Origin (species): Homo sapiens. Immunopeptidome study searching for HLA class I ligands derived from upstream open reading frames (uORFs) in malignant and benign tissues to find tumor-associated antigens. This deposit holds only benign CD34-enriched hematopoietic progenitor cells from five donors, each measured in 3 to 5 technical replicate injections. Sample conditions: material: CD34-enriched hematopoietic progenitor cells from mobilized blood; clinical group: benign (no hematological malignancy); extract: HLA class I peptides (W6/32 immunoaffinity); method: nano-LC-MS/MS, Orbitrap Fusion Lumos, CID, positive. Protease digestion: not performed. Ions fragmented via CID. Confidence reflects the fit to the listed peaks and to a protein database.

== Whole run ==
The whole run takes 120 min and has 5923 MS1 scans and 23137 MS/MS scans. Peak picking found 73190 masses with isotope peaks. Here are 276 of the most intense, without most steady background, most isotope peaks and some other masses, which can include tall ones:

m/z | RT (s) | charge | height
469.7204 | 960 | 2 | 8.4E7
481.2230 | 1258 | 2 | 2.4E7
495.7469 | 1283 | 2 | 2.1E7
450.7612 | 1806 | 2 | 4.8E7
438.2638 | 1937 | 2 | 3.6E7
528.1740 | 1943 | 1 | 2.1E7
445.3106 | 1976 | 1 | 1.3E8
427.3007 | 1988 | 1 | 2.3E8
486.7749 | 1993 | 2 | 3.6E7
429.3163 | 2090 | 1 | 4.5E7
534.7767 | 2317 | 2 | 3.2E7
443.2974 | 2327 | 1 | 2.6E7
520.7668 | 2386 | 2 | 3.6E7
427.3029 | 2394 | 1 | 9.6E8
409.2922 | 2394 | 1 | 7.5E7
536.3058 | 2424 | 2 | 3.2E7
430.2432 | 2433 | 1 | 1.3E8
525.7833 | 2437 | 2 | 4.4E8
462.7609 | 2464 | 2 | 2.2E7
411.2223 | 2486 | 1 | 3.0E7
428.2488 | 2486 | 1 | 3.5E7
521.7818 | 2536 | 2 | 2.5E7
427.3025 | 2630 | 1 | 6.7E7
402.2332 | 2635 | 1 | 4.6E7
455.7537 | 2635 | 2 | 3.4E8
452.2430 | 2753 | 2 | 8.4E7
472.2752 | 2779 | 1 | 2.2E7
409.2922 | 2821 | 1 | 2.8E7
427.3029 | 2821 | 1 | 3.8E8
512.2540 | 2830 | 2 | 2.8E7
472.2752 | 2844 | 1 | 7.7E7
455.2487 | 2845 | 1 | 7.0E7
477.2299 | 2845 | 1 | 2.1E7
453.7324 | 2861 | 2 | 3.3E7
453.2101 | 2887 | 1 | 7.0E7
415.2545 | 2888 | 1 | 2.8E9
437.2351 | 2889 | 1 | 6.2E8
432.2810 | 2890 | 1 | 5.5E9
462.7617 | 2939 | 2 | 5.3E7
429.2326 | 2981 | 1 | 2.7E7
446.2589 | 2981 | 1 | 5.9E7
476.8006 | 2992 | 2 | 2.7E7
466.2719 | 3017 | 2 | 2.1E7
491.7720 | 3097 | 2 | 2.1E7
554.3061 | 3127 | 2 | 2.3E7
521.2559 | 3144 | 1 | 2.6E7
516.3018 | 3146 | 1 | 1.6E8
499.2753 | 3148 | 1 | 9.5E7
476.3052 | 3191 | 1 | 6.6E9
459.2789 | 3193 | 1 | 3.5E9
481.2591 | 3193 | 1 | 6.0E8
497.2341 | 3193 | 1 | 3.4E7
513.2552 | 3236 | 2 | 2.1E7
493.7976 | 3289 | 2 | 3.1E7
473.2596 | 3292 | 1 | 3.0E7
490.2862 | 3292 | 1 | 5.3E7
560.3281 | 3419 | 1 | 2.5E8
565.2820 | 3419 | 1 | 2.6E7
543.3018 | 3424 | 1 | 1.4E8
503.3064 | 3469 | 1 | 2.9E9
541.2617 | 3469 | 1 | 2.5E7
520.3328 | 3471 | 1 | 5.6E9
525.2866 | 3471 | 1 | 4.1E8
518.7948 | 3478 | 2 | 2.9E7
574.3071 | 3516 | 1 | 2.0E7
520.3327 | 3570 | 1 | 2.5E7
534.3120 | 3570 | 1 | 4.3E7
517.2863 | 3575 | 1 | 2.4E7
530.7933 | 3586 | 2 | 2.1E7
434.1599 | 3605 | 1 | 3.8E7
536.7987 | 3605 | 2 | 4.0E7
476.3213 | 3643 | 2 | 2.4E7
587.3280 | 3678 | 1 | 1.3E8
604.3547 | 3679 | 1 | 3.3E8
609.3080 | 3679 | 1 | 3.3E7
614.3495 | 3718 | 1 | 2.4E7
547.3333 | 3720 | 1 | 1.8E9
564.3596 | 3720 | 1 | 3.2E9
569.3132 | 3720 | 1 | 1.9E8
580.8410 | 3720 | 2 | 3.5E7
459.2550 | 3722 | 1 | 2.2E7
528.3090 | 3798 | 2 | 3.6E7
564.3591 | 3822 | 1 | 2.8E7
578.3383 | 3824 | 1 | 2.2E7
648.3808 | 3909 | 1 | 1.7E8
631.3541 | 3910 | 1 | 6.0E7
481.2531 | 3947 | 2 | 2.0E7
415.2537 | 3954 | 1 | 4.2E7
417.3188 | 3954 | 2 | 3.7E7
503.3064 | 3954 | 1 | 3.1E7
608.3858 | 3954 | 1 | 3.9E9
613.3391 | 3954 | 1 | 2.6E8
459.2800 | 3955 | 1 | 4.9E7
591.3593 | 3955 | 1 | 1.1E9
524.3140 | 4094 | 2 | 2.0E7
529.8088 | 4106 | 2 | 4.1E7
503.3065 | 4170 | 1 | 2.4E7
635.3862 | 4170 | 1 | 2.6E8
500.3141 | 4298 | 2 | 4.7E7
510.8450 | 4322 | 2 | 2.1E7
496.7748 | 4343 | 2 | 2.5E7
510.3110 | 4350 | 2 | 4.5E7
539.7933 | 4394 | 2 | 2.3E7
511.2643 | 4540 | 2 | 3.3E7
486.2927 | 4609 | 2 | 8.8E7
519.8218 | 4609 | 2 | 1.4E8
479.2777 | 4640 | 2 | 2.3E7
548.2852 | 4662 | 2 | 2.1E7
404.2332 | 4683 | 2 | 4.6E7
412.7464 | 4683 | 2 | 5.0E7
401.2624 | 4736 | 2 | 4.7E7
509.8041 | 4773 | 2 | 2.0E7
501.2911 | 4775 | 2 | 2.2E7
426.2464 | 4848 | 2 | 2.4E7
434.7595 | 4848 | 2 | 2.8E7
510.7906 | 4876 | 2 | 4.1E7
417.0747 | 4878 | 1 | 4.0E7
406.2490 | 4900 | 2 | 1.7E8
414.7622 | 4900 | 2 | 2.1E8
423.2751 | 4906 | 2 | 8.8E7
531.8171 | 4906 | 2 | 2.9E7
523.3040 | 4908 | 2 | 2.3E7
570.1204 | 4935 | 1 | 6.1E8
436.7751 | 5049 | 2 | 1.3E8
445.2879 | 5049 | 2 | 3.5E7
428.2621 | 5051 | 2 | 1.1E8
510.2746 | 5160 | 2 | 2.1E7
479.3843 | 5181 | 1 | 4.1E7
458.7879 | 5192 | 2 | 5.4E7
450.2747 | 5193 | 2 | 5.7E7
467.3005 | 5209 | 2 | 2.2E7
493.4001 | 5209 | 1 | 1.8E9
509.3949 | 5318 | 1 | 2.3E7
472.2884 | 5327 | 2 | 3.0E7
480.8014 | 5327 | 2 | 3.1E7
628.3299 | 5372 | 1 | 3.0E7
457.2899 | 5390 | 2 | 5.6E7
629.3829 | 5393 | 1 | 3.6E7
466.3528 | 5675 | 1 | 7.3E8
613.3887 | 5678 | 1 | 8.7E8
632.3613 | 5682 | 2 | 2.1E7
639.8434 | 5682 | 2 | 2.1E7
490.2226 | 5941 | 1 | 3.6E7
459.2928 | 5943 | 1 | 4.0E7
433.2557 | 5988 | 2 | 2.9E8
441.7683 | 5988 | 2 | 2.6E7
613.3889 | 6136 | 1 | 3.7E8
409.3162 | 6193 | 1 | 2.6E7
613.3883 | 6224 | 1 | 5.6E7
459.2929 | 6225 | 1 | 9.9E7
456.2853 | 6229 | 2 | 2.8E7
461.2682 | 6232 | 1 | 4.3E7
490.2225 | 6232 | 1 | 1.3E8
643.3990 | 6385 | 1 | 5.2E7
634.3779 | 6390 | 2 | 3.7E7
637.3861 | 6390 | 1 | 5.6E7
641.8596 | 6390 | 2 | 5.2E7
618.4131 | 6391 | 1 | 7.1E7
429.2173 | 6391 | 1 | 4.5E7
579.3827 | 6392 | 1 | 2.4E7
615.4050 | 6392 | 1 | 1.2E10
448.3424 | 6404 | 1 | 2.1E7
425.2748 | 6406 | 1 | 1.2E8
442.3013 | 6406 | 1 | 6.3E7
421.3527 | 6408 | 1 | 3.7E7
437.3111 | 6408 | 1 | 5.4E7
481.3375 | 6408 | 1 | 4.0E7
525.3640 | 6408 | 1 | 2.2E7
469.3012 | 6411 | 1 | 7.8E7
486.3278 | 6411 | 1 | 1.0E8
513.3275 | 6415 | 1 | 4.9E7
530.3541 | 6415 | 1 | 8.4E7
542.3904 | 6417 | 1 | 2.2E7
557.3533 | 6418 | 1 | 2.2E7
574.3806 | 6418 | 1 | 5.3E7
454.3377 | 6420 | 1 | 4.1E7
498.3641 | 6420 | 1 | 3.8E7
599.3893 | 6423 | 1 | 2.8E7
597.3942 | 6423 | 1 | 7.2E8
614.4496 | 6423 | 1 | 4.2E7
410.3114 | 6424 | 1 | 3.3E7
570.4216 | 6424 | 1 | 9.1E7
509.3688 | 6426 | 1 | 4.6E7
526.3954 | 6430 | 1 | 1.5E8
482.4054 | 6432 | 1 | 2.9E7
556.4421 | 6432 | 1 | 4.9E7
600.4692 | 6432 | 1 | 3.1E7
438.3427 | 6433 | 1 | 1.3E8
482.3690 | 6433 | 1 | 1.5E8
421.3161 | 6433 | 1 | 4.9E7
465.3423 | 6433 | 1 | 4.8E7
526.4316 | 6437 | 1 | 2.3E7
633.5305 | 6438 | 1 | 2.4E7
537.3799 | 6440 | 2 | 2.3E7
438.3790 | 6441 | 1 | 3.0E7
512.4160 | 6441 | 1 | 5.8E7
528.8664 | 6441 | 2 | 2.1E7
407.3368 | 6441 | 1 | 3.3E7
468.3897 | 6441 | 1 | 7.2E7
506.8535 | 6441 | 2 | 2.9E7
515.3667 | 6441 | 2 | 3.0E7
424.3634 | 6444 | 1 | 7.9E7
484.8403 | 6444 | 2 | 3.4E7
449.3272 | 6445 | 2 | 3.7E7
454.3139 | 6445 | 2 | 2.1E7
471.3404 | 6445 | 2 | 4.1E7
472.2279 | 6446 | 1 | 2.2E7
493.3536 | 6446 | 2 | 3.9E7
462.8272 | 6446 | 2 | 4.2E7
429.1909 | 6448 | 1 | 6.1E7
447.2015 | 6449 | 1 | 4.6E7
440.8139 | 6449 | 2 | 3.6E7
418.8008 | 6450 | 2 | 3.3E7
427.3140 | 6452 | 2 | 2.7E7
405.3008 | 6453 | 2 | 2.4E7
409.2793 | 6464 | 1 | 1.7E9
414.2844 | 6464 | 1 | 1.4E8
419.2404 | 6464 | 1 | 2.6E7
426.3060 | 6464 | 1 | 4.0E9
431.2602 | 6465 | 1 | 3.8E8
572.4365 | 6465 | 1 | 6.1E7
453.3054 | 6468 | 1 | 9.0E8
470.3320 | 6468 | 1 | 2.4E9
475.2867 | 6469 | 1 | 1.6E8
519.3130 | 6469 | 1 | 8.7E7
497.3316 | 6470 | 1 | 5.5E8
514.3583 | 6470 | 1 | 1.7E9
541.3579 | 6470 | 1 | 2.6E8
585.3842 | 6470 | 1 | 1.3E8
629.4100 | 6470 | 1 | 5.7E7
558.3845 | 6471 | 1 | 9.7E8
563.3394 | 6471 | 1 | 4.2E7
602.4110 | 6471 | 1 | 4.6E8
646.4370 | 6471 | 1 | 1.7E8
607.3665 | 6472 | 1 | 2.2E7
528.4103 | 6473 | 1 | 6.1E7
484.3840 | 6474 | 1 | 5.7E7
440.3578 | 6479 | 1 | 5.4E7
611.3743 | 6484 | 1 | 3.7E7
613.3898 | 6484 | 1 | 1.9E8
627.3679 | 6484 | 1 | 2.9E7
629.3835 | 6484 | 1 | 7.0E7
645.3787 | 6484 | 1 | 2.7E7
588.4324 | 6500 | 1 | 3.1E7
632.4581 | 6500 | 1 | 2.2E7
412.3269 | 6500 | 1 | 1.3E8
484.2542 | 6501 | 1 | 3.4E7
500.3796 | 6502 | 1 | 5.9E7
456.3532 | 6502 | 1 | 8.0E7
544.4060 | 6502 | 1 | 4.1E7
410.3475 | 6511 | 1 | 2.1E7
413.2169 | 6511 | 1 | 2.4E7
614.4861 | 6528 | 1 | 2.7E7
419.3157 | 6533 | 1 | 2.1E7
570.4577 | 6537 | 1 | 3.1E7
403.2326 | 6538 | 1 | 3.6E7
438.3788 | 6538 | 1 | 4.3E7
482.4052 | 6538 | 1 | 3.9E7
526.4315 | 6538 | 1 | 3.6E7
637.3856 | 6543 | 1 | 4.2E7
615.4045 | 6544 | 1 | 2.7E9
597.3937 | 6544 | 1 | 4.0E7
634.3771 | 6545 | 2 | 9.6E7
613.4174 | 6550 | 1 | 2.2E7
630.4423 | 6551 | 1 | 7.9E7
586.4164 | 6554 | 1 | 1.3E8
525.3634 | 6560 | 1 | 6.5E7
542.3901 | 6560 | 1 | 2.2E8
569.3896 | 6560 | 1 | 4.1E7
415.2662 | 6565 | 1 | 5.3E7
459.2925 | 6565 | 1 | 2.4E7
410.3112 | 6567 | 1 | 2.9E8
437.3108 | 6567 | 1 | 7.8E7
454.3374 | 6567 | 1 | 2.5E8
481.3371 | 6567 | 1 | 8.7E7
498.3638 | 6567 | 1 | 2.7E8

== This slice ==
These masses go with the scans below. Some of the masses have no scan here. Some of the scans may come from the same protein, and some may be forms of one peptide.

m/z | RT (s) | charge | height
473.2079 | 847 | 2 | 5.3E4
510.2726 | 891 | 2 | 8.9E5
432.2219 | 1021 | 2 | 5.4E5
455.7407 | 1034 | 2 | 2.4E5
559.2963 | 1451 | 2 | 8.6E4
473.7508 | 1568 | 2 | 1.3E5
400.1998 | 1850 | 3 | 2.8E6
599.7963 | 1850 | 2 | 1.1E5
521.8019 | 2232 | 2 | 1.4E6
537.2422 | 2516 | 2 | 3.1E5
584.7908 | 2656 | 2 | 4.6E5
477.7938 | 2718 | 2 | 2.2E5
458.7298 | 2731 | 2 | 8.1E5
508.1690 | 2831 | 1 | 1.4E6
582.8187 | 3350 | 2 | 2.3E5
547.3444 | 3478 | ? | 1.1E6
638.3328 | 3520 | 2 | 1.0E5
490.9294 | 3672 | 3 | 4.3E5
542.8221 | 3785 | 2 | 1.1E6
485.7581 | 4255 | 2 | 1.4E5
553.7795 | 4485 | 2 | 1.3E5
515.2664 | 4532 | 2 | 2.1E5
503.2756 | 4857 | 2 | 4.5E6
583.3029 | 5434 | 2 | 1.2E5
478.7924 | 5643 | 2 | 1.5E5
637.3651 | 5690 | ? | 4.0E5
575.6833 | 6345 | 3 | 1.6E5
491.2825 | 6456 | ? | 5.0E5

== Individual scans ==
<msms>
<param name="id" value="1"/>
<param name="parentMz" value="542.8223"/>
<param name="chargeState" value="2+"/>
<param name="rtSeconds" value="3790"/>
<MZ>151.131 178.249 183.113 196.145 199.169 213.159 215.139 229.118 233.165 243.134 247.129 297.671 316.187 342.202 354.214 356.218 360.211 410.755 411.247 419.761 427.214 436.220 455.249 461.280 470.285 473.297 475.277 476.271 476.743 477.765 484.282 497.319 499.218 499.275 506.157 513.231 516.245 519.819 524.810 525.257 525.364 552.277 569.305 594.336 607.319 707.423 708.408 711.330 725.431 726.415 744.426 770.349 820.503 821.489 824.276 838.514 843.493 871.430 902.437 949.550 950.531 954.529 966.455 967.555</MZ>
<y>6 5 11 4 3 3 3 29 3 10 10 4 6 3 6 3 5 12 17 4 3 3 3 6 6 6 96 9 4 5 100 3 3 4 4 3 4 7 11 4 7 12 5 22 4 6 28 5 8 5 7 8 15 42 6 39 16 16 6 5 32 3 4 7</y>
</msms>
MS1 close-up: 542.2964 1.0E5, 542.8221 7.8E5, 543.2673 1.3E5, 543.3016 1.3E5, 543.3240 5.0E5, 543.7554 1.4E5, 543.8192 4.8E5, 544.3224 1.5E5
Best candidate: QLVRDLLEV
Posterior probability: 99%
Protein: Nuclear factor NF-kappa-B p105 subunit (NFKB1, P19838)
Peak annotations:
  213.16 internal-LV
  215.14 internal-LE-CO
  229.12 y2-H2O
  243.13 internal-LE
  247.13 y2
  297.67 b5-H2O++
  342.20 y3-H2O
  354.21 b6-H2O++
  356.22 internal-LLE
  360.21 y3
  410.76 b7-H2O++
  411.25 b7-NH3++
  419.76 b7++
  473.30 y4
  475.28 b8-H2O++
  484.28 b8++
  497.32 b4
  594.34 b5-H2O
  707.42 b6-H2O
  708.41 b6-NH3
  725.43 b6
  726.42 y6-H2O
  744.43 y6
  820.50 b7-H2O
  821.49 b7-NH3
  838.51 b7
  843.49 y7
  949.55 b8-H2O
  950.53 b8-NH3
  967.56 b8

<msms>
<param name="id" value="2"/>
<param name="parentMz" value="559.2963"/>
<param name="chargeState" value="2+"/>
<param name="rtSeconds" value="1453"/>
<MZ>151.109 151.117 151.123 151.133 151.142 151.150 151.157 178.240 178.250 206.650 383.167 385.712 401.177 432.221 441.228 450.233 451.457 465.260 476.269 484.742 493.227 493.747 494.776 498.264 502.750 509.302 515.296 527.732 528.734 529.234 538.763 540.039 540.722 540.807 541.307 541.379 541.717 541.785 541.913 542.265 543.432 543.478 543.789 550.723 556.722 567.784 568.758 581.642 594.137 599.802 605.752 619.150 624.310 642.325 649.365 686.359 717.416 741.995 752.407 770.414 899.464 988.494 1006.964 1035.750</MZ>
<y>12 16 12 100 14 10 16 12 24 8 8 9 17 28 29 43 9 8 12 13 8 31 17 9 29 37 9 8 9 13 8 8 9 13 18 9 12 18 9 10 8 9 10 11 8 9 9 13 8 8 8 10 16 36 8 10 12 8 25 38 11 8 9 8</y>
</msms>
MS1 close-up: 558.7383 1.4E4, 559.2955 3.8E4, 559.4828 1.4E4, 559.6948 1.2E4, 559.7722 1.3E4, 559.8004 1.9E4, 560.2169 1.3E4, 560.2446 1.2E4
Best candidate: ERDQLKESL
Posterior probability: 99%
Protein: Centromere-associated protein E (CENPE, Q02224)
Peak annotations:
  383.17 b3-H2O
  385.71 b6++
  401.18 b3
  441.23 b7-H2O++
  450.23 b7++
  476.27 y4
  484.74 b8-H2O++
  493.75 b8++
  494.78 y8++
  529.23 b4
  624.31 b5-H2O
  642.33 b5
  717.42 y6
  752.41 b6-H2O
  770.41 b6
  899.46 b7

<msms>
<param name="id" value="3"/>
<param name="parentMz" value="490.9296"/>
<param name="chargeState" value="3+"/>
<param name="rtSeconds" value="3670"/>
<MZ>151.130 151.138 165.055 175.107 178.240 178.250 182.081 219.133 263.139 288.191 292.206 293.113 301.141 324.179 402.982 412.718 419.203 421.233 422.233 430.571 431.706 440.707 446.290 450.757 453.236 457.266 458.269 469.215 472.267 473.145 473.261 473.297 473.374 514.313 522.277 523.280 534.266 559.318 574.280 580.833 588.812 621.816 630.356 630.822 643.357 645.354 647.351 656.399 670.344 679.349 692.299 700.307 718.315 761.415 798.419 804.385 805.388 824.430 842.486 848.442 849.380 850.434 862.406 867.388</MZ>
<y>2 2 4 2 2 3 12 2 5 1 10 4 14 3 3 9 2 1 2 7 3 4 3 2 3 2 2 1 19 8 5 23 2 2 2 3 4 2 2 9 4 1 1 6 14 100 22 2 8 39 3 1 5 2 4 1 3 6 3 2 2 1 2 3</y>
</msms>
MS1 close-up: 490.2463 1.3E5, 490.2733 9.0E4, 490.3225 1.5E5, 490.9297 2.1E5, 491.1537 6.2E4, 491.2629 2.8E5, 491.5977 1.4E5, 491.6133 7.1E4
Best candidate: IPIHADPRLFEY
Posterior probability: 99%
Protein: DNA-directed RNA polymerases I and III subunit RPAC1 (POLR1C, O15160)
Peak annotations:
  182.08 y1
  293.11 y2-H2O
  324.18 b6++
  412.72 y6++
  450.76 b8++
  453.24 y11+++
  514.31 b5-H2O
  534.27 internal-PIHAD
  574.28 y9++
  580.83 b10++
  621.82 y10-H2O++
  630.82 y10++
  643.36 internal-PRLFE
  645.35 b11++
  647.35 b6
  670.34 y11-H2O++
  679.35 y11++
  824.43 y6

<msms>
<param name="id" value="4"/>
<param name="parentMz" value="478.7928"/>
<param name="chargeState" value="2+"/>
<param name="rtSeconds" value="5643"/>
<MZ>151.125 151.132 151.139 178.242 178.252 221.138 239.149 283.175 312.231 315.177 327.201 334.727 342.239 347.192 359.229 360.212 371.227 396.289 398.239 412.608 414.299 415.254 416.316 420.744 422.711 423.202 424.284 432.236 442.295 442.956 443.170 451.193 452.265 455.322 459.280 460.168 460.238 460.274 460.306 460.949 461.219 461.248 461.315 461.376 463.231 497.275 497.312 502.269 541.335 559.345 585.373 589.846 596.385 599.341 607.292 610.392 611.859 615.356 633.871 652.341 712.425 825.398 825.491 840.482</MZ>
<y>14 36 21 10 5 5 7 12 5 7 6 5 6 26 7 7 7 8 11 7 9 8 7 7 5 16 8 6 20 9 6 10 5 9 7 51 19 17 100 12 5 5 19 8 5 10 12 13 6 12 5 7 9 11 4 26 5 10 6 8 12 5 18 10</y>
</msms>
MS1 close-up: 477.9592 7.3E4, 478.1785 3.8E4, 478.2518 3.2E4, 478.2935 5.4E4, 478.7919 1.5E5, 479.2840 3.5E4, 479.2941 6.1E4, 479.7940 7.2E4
Best candidate: GLLNVLSQL
Posterior probability: 99%
Protein: Probable E3 ubiquitin-protein ligase HERC1 (HERC1, Q15751)
Peak annotations:
  347.19 y3
  398.24 b4
  460.27 y4
  497.31 b5
  541.34 y5-H2O
  559.35 y5
  610.39 b6

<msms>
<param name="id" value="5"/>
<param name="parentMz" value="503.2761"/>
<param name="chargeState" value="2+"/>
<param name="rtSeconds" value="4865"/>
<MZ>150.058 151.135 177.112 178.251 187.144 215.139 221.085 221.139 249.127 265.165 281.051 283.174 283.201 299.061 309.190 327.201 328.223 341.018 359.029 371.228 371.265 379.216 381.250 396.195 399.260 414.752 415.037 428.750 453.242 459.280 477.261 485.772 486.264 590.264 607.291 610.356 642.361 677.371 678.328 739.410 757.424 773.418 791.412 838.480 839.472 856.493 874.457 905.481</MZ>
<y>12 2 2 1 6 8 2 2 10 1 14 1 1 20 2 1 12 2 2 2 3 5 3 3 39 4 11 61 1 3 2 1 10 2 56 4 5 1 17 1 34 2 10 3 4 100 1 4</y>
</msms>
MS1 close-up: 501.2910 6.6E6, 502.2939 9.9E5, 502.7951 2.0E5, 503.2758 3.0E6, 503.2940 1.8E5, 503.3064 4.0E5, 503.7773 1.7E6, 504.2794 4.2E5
Best candidate: TLIAPNFVM
Posterior probability: 99%
Protein: Neutrophil elastase (ELANE, P08246)
Peak annotations:
  150.06 y1
  187.14 a2
  215.14 b2
  249.13 y2
  328.22 b3
  371.27 a4
  381.25 b4-H2O
  396.20 y3
  399.26 b4
  590.26 y5-NH3
  607.29 y5
  610.36 b6
  678.33 y6
  739.41 b7-H2O
  757.42 b7
  791.41 y7
  838.48 b8-H2O
  839.47 b8-NH3
  856.49 b8

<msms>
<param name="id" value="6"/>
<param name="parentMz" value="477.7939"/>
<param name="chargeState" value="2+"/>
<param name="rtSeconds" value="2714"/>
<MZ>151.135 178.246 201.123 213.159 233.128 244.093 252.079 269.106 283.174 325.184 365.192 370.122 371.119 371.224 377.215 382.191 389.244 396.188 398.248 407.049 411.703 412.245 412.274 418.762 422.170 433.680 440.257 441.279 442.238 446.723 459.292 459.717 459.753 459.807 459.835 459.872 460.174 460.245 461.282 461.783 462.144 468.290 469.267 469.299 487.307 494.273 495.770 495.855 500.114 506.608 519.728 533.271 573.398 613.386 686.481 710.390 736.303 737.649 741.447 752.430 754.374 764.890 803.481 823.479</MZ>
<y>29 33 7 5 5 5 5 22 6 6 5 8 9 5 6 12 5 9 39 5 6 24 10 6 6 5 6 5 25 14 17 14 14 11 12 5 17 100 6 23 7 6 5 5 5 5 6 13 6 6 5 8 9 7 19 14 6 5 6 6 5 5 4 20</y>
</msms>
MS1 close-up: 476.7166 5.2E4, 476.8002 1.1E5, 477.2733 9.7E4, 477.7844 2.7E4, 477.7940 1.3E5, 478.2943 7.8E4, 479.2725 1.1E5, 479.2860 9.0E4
Best candidate: MHIKSIIL
Posterior probability: 99%
Protein: Structural maintenance of chromosomes protein 2 (SMC2, O95347)
Peak annotations:
  269.11 b2
  382.19 b3
  412.25 b7++
  412.27 y7++
  573.40 y5
  686.48 y6
  823.48 b7

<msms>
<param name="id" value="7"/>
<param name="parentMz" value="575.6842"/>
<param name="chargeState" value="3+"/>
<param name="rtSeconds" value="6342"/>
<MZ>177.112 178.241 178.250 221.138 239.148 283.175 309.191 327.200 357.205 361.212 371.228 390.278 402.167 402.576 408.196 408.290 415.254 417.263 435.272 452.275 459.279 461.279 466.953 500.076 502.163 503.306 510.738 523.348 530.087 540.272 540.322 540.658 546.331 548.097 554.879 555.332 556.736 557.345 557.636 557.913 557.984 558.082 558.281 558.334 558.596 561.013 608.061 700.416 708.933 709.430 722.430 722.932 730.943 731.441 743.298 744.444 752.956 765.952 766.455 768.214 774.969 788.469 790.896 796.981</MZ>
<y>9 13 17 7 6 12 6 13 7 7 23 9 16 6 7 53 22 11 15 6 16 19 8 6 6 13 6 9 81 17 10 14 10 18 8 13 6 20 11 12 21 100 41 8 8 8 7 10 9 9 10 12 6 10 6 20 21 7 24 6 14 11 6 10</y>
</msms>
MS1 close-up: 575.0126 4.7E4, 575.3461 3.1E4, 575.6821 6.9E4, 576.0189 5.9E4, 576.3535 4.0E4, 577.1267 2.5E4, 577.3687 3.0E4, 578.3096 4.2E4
Best candidate: no reliable match

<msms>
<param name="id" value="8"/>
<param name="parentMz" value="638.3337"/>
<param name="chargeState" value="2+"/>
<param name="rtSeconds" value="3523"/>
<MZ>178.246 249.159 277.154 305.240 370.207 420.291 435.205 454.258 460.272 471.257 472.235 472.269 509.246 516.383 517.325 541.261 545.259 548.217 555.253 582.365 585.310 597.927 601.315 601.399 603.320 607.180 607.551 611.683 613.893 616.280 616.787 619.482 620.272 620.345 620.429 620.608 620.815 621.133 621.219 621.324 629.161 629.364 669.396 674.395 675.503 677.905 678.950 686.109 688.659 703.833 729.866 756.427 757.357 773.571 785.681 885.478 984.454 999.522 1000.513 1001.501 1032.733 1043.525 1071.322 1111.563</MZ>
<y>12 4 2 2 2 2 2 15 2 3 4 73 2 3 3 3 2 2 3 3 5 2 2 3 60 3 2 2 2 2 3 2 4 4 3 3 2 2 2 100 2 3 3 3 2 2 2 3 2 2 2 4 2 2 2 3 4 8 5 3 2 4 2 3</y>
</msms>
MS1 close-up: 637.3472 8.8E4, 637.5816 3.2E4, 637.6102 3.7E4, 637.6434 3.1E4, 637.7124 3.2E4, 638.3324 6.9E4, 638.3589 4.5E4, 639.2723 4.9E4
Best candidate: YLNESSVLHTL
Posterior probability: 90%
Protein: Unconventional myosin-XVIIIa (MYO18A, Q92614)
Peak annotations:
  249.16 a2
  277.15 b2
  370.21 y3
  582.37 y5
  669.40 y6
  756.43 y7
  885.48 y8
  999.52 y9
  1043.53 b9

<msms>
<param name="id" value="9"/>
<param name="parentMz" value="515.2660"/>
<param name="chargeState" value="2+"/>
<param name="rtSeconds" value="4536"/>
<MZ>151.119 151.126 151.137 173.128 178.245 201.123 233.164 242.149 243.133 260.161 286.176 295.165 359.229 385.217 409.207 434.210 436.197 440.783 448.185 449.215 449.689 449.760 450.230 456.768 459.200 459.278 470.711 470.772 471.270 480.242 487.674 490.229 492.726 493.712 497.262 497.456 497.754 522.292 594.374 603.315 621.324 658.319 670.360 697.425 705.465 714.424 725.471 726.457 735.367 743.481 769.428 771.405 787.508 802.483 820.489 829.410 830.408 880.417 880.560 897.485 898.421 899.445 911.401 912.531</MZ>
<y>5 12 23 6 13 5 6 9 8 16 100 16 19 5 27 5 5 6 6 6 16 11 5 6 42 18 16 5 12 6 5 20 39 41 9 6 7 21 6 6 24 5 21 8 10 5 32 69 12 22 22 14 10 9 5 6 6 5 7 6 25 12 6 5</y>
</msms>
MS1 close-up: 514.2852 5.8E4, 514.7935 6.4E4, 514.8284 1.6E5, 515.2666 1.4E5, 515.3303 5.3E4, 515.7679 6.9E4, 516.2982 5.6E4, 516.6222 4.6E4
Best candidate: SLSGYINYL
Posterior probability: 99%
Protein: WD repeat-containing protein 1 (WDR1, O75083)
Peak annotations:
  173.13 a2
  201.12 b2
  260.16 a3
  295.17 y2
  409.21 y3
  490.23 b5-H2O
  522.29 y4
  603.32 b6-H2O
  621.32 b6
  735.37 b7
  829.41 y7
  830.41 y7 M+1
  880.42 b8-H2O

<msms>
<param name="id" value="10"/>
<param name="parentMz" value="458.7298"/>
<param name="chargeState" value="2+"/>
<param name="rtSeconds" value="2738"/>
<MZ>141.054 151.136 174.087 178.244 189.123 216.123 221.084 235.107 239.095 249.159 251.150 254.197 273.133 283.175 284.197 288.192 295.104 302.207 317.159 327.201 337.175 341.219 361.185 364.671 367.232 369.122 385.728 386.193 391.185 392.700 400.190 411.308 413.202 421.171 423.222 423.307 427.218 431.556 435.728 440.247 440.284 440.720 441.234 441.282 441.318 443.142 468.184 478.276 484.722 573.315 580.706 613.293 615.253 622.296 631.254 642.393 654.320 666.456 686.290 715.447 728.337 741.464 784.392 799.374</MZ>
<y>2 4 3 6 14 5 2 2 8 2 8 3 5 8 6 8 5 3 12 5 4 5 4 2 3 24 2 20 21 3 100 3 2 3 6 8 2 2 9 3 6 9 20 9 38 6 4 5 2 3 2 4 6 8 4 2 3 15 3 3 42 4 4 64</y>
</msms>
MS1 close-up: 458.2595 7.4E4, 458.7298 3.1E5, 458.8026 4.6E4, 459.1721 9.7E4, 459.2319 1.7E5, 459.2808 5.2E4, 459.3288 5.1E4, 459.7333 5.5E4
Best candidate: SHDGAFLAV
Posterior probability: 98%
Protein: WD repeat-containing protein 1 (WDR1, O75083)
Peak annotations:
  189.12 y2
  284.20 y3-H2O
  302.21 y3
  364.67 b7++
  391.19 b8-H2O++
  400.19 b8++
  468.18 b5
  615.25 b6
  728.34 b7
  799.37 b8

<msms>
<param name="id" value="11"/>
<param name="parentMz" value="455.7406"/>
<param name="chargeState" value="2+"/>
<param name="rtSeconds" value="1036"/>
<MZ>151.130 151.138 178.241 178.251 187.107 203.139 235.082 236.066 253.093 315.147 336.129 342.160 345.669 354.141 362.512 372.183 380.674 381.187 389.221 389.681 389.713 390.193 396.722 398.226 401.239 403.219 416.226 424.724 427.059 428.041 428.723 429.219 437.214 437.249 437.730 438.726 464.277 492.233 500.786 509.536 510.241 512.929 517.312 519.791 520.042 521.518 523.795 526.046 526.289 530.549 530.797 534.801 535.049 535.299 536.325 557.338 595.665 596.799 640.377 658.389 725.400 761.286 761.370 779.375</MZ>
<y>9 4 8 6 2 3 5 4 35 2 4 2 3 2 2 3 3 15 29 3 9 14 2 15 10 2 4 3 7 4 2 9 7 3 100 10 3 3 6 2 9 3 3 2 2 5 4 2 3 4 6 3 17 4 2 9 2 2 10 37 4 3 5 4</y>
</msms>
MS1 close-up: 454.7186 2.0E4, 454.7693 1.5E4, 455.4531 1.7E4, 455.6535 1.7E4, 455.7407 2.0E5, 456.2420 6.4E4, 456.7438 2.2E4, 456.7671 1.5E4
Best candidate: DHTRPTAL
Posterior probability: 99%
Protein: Lysine-specific demethylase 4B (KDM4B, O94953)
Peak annotations:
  203.14 y2
  235.08 b2-H2O
  253.09 b2
  336.13 b3-H2O
  345.67 b6-H2O++
  354.14 b3
  381.19 b7-H2O++
  389.22 y7-H2O++
  389.71 y7-NH3++
  390.19 b7++
  398.23 y7++
  401.24 y4
  492.23 b4-H2O
  510.24 b4
  557.34 y5
  640.38 y6-H2O
  658.39 y6
  761.37 b7-H2O
  779.38 b7

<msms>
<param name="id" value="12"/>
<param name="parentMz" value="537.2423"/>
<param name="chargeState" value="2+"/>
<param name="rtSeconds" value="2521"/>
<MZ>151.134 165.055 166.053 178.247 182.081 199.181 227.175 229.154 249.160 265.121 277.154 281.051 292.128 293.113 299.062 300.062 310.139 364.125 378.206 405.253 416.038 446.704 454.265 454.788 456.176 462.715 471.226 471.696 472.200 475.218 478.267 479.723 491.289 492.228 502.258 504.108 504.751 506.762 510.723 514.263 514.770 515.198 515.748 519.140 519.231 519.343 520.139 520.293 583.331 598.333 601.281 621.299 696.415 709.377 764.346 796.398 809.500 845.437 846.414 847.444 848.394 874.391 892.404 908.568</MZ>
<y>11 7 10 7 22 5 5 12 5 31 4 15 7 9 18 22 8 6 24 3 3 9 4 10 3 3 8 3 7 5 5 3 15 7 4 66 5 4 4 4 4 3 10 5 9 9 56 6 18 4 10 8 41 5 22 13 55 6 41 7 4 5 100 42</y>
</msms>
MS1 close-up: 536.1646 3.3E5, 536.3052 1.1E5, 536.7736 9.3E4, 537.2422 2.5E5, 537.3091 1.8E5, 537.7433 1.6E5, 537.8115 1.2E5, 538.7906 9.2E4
Best candidate: VPDTSTYQY
Posterior probability: 90%
Protein: RNA-binding protein 5 (RBM5, P52756)
Peak annotations:
  182.08 y1
  292.13 y2-H2O
  293.11 y2-NH3
  310.14 y2
  456.18 y3-NH3
  601.28 b6
  764.35 b7
  874.39 b8-H2O
  892.40 b8

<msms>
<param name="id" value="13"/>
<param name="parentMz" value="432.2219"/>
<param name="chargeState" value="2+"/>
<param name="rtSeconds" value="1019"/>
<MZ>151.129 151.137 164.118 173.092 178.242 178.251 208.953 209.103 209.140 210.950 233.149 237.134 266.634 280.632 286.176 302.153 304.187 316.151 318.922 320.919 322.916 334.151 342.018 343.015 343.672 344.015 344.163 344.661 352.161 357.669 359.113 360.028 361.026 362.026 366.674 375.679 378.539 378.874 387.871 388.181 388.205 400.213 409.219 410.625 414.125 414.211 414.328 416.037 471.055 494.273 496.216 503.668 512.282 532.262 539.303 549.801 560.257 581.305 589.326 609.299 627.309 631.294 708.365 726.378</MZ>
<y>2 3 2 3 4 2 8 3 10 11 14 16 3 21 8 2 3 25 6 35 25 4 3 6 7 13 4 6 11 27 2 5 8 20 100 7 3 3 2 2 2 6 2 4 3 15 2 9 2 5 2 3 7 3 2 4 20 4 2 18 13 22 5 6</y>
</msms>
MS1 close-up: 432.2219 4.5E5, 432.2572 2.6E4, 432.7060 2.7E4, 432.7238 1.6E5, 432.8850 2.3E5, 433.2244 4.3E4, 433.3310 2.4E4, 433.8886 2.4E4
Best candidate: HVDAHATL
Posterior probability: 99%
Protein: Ras GTPase-activating protein-binding protein 1 (G3BP1, Q13283) (or a close relative)
Peak annotations:
  173.09 internal-AT
  209.10 internal-AH
  209.14 a2
  233.15 y2
  237.13 b2
  280.63 b5++
  286.18 y3-H2O
  304.19 y3
  316.15 b6++
  334.15 b3-H2O
  352.16 b3
  357.67 b7-H2O++
  366.67 b7++
  494.27 y5-H2O
  512.28 y5
  532.26 a5
  560.26 b5
  609.30 y6-H2O
  627.31 y6
  631.29 b6
  708.37 y7-H2O
  726.38 y7

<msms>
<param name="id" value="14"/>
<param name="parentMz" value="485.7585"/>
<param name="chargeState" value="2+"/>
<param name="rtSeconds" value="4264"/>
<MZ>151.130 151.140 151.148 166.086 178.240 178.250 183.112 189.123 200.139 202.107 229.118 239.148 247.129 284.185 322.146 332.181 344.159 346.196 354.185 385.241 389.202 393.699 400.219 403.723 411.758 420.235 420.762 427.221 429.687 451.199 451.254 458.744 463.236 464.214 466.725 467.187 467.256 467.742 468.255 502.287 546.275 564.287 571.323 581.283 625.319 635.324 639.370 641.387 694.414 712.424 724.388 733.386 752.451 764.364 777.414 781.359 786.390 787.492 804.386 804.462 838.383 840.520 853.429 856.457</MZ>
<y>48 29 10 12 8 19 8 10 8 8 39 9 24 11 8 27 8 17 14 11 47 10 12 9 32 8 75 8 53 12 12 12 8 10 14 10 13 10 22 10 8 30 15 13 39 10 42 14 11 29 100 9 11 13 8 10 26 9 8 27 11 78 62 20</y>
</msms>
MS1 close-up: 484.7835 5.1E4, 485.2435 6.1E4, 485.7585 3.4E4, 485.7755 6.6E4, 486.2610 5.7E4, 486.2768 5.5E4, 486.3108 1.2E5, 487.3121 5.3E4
Best candidate: ALPDDLVEV
Posterior probability: 99%
Protein: Plastin-1 (PLS1, Q14651)
Peak annotations:
  229.12 y2-H2O
  247.13 y2
  346.20 y3
  625.32 b6
  724.39 b7
  786.39 y7
  853.43 b8

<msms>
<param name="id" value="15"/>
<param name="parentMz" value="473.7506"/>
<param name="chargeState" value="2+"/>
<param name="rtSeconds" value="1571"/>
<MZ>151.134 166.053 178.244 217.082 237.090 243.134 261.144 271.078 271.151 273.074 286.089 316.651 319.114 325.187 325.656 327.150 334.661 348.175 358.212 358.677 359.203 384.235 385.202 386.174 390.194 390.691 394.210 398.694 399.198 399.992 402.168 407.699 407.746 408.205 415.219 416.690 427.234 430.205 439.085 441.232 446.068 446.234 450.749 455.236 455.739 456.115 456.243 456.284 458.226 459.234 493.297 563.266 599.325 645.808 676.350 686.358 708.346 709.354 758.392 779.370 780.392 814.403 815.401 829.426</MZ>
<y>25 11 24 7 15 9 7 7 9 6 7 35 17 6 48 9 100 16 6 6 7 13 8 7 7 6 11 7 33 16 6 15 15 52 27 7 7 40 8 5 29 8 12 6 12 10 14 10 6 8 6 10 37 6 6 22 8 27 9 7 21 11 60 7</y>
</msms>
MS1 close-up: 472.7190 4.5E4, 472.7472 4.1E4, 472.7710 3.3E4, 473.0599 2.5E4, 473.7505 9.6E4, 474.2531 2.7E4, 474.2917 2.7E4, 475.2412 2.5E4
Best candidate: NRISGASEL
Posterior probability: 99%
Protein: Toll-like receptor 9 (TLR9, Q9NR96)
Peak annotations:
  243.13 y2-H2O
  261.14 y2
  271.15 b2
  348.18 y3
  384.24 b3
  399.20 b8-H2O++
  408.21 b8++
  458.23 y5-H2O
  563.27 y6
  599.33 b6
  676.35 y7
  686.36 b7
  815.40 b8

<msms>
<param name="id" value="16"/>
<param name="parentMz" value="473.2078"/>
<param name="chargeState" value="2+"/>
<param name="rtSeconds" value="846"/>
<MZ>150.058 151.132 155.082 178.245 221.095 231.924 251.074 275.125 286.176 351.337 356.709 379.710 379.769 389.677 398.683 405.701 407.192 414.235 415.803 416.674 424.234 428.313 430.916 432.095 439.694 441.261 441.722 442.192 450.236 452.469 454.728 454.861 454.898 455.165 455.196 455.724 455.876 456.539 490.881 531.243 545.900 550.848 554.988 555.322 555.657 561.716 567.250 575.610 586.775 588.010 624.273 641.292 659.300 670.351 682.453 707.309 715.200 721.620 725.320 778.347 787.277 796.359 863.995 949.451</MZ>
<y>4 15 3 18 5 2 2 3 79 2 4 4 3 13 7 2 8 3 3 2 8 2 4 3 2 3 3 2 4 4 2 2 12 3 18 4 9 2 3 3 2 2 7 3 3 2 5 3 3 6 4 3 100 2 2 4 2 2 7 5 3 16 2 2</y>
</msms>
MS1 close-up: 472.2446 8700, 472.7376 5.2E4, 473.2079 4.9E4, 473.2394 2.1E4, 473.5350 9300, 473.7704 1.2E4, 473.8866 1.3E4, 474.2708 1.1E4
Best candidate: EHTQAGTAM
Posterior probability: 98%
Protein: Polycomb group protein ASXL1 (ASXL1, Q8IXJ9)
Peak annotations:
  150.06 y1
  221.10 y2
  275.13 b5-H2O++
  389.68 b8-H2O++
  398.68 b8++
  567.25 b5
  624.27 b6
  707.31 b7-H2O
  725.32 b7
  778.35 b8-H2O
  796.36 b8

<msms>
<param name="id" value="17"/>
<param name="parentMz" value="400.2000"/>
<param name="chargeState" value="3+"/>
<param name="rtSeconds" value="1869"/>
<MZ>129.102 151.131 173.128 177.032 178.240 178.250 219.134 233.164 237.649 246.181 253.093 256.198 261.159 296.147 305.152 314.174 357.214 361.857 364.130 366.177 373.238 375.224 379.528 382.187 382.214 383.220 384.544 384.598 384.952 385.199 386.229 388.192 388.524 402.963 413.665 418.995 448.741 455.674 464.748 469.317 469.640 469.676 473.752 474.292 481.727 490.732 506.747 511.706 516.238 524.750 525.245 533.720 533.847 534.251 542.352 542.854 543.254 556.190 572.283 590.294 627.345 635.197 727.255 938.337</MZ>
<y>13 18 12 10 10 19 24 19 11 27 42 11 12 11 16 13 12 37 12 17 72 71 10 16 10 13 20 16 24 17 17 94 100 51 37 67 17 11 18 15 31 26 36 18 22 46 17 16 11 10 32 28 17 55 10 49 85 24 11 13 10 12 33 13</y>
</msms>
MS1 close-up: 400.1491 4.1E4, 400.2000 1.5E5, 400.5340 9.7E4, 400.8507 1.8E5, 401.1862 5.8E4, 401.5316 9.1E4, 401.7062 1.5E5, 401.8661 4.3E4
Best candidate: DHIKDSFHSL
Posterior probability: 99%
Protein: Protein max (MAX, P61244)
Peak annotations:
  219.13 y2
  253.09 b2
  296.15 b5-H2O++
  305.15 b5++
  357.21 internal-IKD
  361.86 y9+++
  366.18 b3
  464.75 y8-H2O++
  473.75 y8++
  481.73 b8-H2O++
  490.73 b8++
  525.25 b9-H2O++
  534.25 b9++
  572.28 y5-H2O
  590.29 y5

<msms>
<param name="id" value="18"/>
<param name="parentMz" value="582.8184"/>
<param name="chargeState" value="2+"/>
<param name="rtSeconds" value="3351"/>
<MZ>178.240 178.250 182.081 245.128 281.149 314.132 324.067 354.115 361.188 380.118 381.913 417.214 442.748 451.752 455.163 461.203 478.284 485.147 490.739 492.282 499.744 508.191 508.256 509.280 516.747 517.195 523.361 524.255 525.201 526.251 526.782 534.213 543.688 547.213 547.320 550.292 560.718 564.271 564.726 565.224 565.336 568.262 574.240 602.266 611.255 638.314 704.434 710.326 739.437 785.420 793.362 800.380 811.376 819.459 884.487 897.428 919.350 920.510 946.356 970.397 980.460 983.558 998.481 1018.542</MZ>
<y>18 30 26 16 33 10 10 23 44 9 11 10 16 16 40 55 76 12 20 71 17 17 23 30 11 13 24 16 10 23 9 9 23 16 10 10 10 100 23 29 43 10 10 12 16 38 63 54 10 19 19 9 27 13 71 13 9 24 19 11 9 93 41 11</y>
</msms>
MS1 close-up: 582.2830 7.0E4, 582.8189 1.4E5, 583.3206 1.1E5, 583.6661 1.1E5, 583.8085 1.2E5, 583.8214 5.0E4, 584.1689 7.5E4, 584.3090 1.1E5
Best candidate: FPTDPKVVVY
Posterior probability: 99%
Protein: Beta/gamma crystallin domain-containing protein 1 (CRYBG1, Q9Y4K1)
Peak annotations:
  182.08 y1
  245.13 b2
  281.15 y2
  314.13 internal-PTD
  442.75 b8++
  451.75 y8-H2O++
  461.20 b4
  492.28 b9++
  509.28 y9++
  523.36 internal-PKVVV
  704.43 y6
  785.42 b7
  819.46 y7
  884.49 b8
  920.51 y8
  983.56 b9

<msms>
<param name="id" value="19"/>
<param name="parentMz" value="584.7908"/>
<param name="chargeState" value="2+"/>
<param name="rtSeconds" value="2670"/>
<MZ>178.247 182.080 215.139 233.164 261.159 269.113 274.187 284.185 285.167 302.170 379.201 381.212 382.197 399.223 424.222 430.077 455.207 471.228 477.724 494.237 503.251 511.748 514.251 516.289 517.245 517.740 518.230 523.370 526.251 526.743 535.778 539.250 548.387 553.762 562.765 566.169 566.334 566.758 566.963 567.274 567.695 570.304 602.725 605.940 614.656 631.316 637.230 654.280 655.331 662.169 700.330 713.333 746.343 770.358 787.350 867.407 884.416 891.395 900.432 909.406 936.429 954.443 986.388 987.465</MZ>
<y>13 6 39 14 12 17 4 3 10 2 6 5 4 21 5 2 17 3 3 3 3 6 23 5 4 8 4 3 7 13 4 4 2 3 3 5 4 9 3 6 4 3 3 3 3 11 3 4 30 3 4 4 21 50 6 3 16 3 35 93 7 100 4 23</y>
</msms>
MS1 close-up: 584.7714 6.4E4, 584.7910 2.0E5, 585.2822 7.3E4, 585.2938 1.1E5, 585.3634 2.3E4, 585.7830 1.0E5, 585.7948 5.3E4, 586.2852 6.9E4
Best candidate: RQPSWDPSPV
Posterior probability: 99%
Protein: Reticulon-4 (RTN4, Q9NQC3)
Peak annotations:
  215.14 y2
  285.17 b2
  302.17 y3
  381.21 y4-H2O
  399.22 y4
  477.72 b8++
  514.25 y5
  517.25 b9-H2O++
  517.74 b9-NH3++
  526.25 b9++
  655.33 b5
  700.33 y6
  770.36 b6
  867.41 b7
  884.42 y8
  936.43 b8-H2O
  954.44 b8
Probable second peptide in the scan: FLYDDNQRV (2+, m/z 585.28): b2 261.16, y2 274.19, b3 424.22, y4 516.29, b4 539.25, y5 631.32, b5 654.28, y6 746.34, y7 909.41

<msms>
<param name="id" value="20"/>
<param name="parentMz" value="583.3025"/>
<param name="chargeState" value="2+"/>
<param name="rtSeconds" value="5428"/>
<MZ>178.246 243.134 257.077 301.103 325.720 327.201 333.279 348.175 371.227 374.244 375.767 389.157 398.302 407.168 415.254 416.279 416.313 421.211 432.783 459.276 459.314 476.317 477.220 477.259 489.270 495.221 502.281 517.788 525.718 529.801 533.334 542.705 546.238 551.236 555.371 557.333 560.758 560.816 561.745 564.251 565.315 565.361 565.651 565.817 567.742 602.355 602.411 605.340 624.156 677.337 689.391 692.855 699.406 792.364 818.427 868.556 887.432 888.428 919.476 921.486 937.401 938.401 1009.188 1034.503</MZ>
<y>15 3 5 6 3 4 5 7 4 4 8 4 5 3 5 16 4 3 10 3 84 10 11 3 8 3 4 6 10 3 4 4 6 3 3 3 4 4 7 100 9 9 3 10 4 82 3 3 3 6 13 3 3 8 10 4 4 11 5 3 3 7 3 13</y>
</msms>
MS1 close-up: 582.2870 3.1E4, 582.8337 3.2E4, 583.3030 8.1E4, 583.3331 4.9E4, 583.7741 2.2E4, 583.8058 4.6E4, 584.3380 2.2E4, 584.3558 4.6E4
Best candidate: FLLDISETDL
Posterior probability: 99%
Protein: Filamin-B (FLNB, O75369)
Peak annotations:
  348.18 y3
  374.24 b3
  477.22 y4
  489.27 b4
  546.24 y5-H2O
  564.25 y5
  602.36 b5
  677.34 y6
  689.39 b6
  792.36 y7
  818.43 b7
  887.43 y8-H2O
  919.48 b8
  1034.50 b9

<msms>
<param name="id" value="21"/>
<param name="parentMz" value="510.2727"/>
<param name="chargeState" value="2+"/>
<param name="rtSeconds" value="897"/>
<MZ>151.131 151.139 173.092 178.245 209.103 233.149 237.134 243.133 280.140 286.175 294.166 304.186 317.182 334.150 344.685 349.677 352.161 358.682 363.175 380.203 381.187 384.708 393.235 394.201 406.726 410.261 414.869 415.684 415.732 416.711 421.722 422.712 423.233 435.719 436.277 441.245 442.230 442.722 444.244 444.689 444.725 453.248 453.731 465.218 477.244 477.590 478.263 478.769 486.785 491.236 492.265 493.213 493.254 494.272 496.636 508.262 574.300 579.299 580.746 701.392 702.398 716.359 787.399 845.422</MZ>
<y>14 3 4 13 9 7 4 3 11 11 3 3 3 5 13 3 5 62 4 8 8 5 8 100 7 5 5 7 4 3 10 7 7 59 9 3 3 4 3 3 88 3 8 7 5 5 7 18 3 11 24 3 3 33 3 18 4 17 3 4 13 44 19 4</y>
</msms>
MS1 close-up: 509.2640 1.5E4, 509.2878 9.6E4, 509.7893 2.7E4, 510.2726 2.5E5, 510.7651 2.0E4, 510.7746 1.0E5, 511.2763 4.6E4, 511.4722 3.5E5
Compared with scan 13, the neutral mass is about 156.10 Da heavier. Recurring here: that scan's y2 and y3. Shifted by that mass, divided by the ion's charge: scan 13's b2 to 393.24 (b3 here), b3 to 508.26 (b4 here), b5 to 716.36 (b6 here), b5++ to 358.68 (b6++ here), b6 to 787.40 (b7 here).
Best candidate: RHVDAHATL
Posterior probability: 99%
Protein: Ras GTPase-activating protein-binding protein 1 (G3BP1, Q13283) (or a close relative)
Peak annotations:
  173.09 internal-AT
  209.10 internal-AH
  233.15 y2
  237.13 internal-HV
  280.14 internal-AHA
  286.18 y3-H2O
  294.17 b2
  304.19 y3
  349.68 b6-H2O++
  352.16 internal-HVD
  358.68 b6++
  381.19 internal-AHAT
  393.24 b3
  394.20 b7++
  423.23 y4-H2O
  435.72 b8-H2O++
  441.25 y4
  444.73 b8++
  491.24 b4-NH3
  494.27 y5-H2O
  508.26 b4
  579.30 b5
  716.36 b6
  787.40 b7
  845.42 y8-H2O

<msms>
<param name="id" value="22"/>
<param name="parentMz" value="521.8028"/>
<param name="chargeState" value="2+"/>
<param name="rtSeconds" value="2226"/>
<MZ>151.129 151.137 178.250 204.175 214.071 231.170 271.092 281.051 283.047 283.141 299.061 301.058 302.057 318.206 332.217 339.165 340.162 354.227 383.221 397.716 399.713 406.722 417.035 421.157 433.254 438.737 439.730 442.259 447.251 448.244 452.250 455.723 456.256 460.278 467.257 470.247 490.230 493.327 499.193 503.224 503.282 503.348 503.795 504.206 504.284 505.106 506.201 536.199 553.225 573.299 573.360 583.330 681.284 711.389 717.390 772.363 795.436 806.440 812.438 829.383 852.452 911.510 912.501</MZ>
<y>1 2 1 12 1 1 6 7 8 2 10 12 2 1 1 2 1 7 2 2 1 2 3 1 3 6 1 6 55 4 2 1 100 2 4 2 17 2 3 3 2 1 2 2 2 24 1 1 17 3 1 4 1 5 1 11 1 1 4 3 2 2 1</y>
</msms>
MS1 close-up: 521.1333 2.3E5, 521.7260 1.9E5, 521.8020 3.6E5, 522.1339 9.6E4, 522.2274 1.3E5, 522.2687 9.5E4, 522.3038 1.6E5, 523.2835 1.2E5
Best candidate: NRAQIQTVI
Posterior probability: 99%
Protein: Importin subunit alpha-5 (KPNA1, P52294)
Peak annotations:
  231.17 y2
  332.22 y3
  397.72 b7-H2O++
  406.72 b7++
  447.25 b8-H2O++
  456.26 b8++
  460.28 y4
  470.25 b4
  573.36 y5
  583.33 b5
  711.39 b6
  812.44 b7
  911.51 b8

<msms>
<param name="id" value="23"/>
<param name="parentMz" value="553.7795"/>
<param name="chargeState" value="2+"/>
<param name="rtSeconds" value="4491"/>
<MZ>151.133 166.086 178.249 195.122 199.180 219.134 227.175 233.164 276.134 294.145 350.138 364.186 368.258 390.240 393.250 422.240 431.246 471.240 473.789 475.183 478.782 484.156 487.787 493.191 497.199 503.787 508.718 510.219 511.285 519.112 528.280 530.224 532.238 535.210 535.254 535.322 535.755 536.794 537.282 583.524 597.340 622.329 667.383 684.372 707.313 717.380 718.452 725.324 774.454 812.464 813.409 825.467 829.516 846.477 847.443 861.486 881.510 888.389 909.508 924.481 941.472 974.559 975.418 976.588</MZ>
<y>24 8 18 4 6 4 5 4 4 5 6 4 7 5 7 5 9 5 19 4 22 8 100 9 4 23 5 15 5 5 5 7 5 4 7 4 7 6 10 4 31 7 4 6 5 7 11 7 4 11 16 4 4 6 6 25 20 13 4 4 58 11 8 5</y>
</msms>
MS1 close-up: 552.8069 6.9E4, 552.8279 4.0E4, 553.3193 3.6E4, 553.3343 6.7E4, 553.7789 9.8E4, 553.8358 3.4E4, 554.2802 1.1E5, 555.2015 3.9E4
Best candidate: IPWTVSEQF
Posterior probability: 99%
Protein: RNA cytidine acetyltransferase (NAT10, Q9H0A0)
Peak annotations:
  166.09 y1
  276.13 y2-H2O
  294.15 y2
  493.19 y4-NH3
  510.22 y4
  597.34 b5
  684.37 b6
  813.41 b7
  941.47 b8

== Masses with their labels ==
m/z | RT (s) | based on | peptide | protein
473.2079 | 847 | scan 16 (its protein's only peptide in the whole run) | EHTQAGTAM | ASXL1 (rests on one peptide)
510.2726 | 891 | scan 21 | RHVDAHATL | G3BP1 (or a close relative)
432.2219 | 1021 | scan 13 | HVDAHATL | G3BP1 (or a close relative)
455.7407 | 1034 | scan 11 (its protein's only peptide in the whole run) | DHTRPTAL | KDM4B (rests on one peptide)
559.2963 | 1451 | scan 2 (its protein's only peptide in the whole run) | ERDQLKESL | CENPE (rests on one peptide)
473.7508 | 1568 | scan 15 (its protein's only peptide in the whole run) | NRISGASEL | TLR9 (rests on one peptide)
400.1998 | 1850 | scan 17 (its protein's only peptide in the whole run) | DHIKDSFHSL | MAX (rests on one peptide)
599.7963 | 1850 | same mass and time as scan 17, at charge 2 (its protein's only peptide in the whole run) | DHIKDSFHSL | MAX (rests on one peptide)
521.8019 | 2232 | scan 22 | NRAQIQTVI | KPNA1
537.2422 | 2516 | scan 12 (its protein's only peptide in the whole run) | VPDTSTYQY | RBM5 (rests on one peptide)
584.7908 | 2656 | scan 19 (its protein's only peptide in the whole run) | RQPSWDPSPV | RTN4 (rests on one peptide)
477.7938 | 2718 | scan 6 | MHIKSIIL | SMC2
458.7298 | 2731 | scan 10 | SHDGAFLAV | WDR1
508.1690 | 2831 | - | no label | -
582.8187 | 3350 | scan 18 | FPTDPKVVVY | CRYBG1
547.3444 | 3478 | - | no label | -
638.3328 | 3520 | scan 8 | YLNESSVLHTL | MYO18A
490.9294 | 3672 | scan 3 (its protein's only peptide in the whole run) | IPIHADPRLFEY | POLR1C (rests on one peptide)
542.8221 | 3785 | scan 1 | QLVRDLLEV | NFKB1
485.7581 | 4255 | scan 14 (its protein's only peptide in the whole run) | ALPDDLVEV | PLS1 (rests on one peptide)
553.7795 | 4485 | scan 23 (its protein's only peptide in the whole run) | IPWTVSEQF | NAT10 (rests on one peptide)
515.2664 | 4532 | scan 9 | SLSGYINYL | WDR1
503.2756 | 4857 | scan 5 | TLIAPNFVM | ELANE
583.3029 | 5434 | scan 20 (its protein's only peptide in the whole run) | FLLDISETDL | FLNB (rests on one peptide)
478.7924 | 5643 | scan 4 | GLLNVLSQL | HERC1
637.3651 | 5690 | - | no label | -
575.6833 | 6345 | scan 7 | no label | -
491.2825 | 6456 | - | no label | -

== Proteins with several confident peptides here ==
- Scans 9 and 10: 2 peptides of WD repeat-containing protein 1 (WDR1, O75083). These scans cover residues 296-304 and 498-506 of its 606 residues.
- Scans 13 and 21: 2 peptides of Ras GTPase-activating protein-binding protein 1 (G3BP1, Q13283). These scans cover residues 78-86 of its 466 residues. Each could also come from a close relative.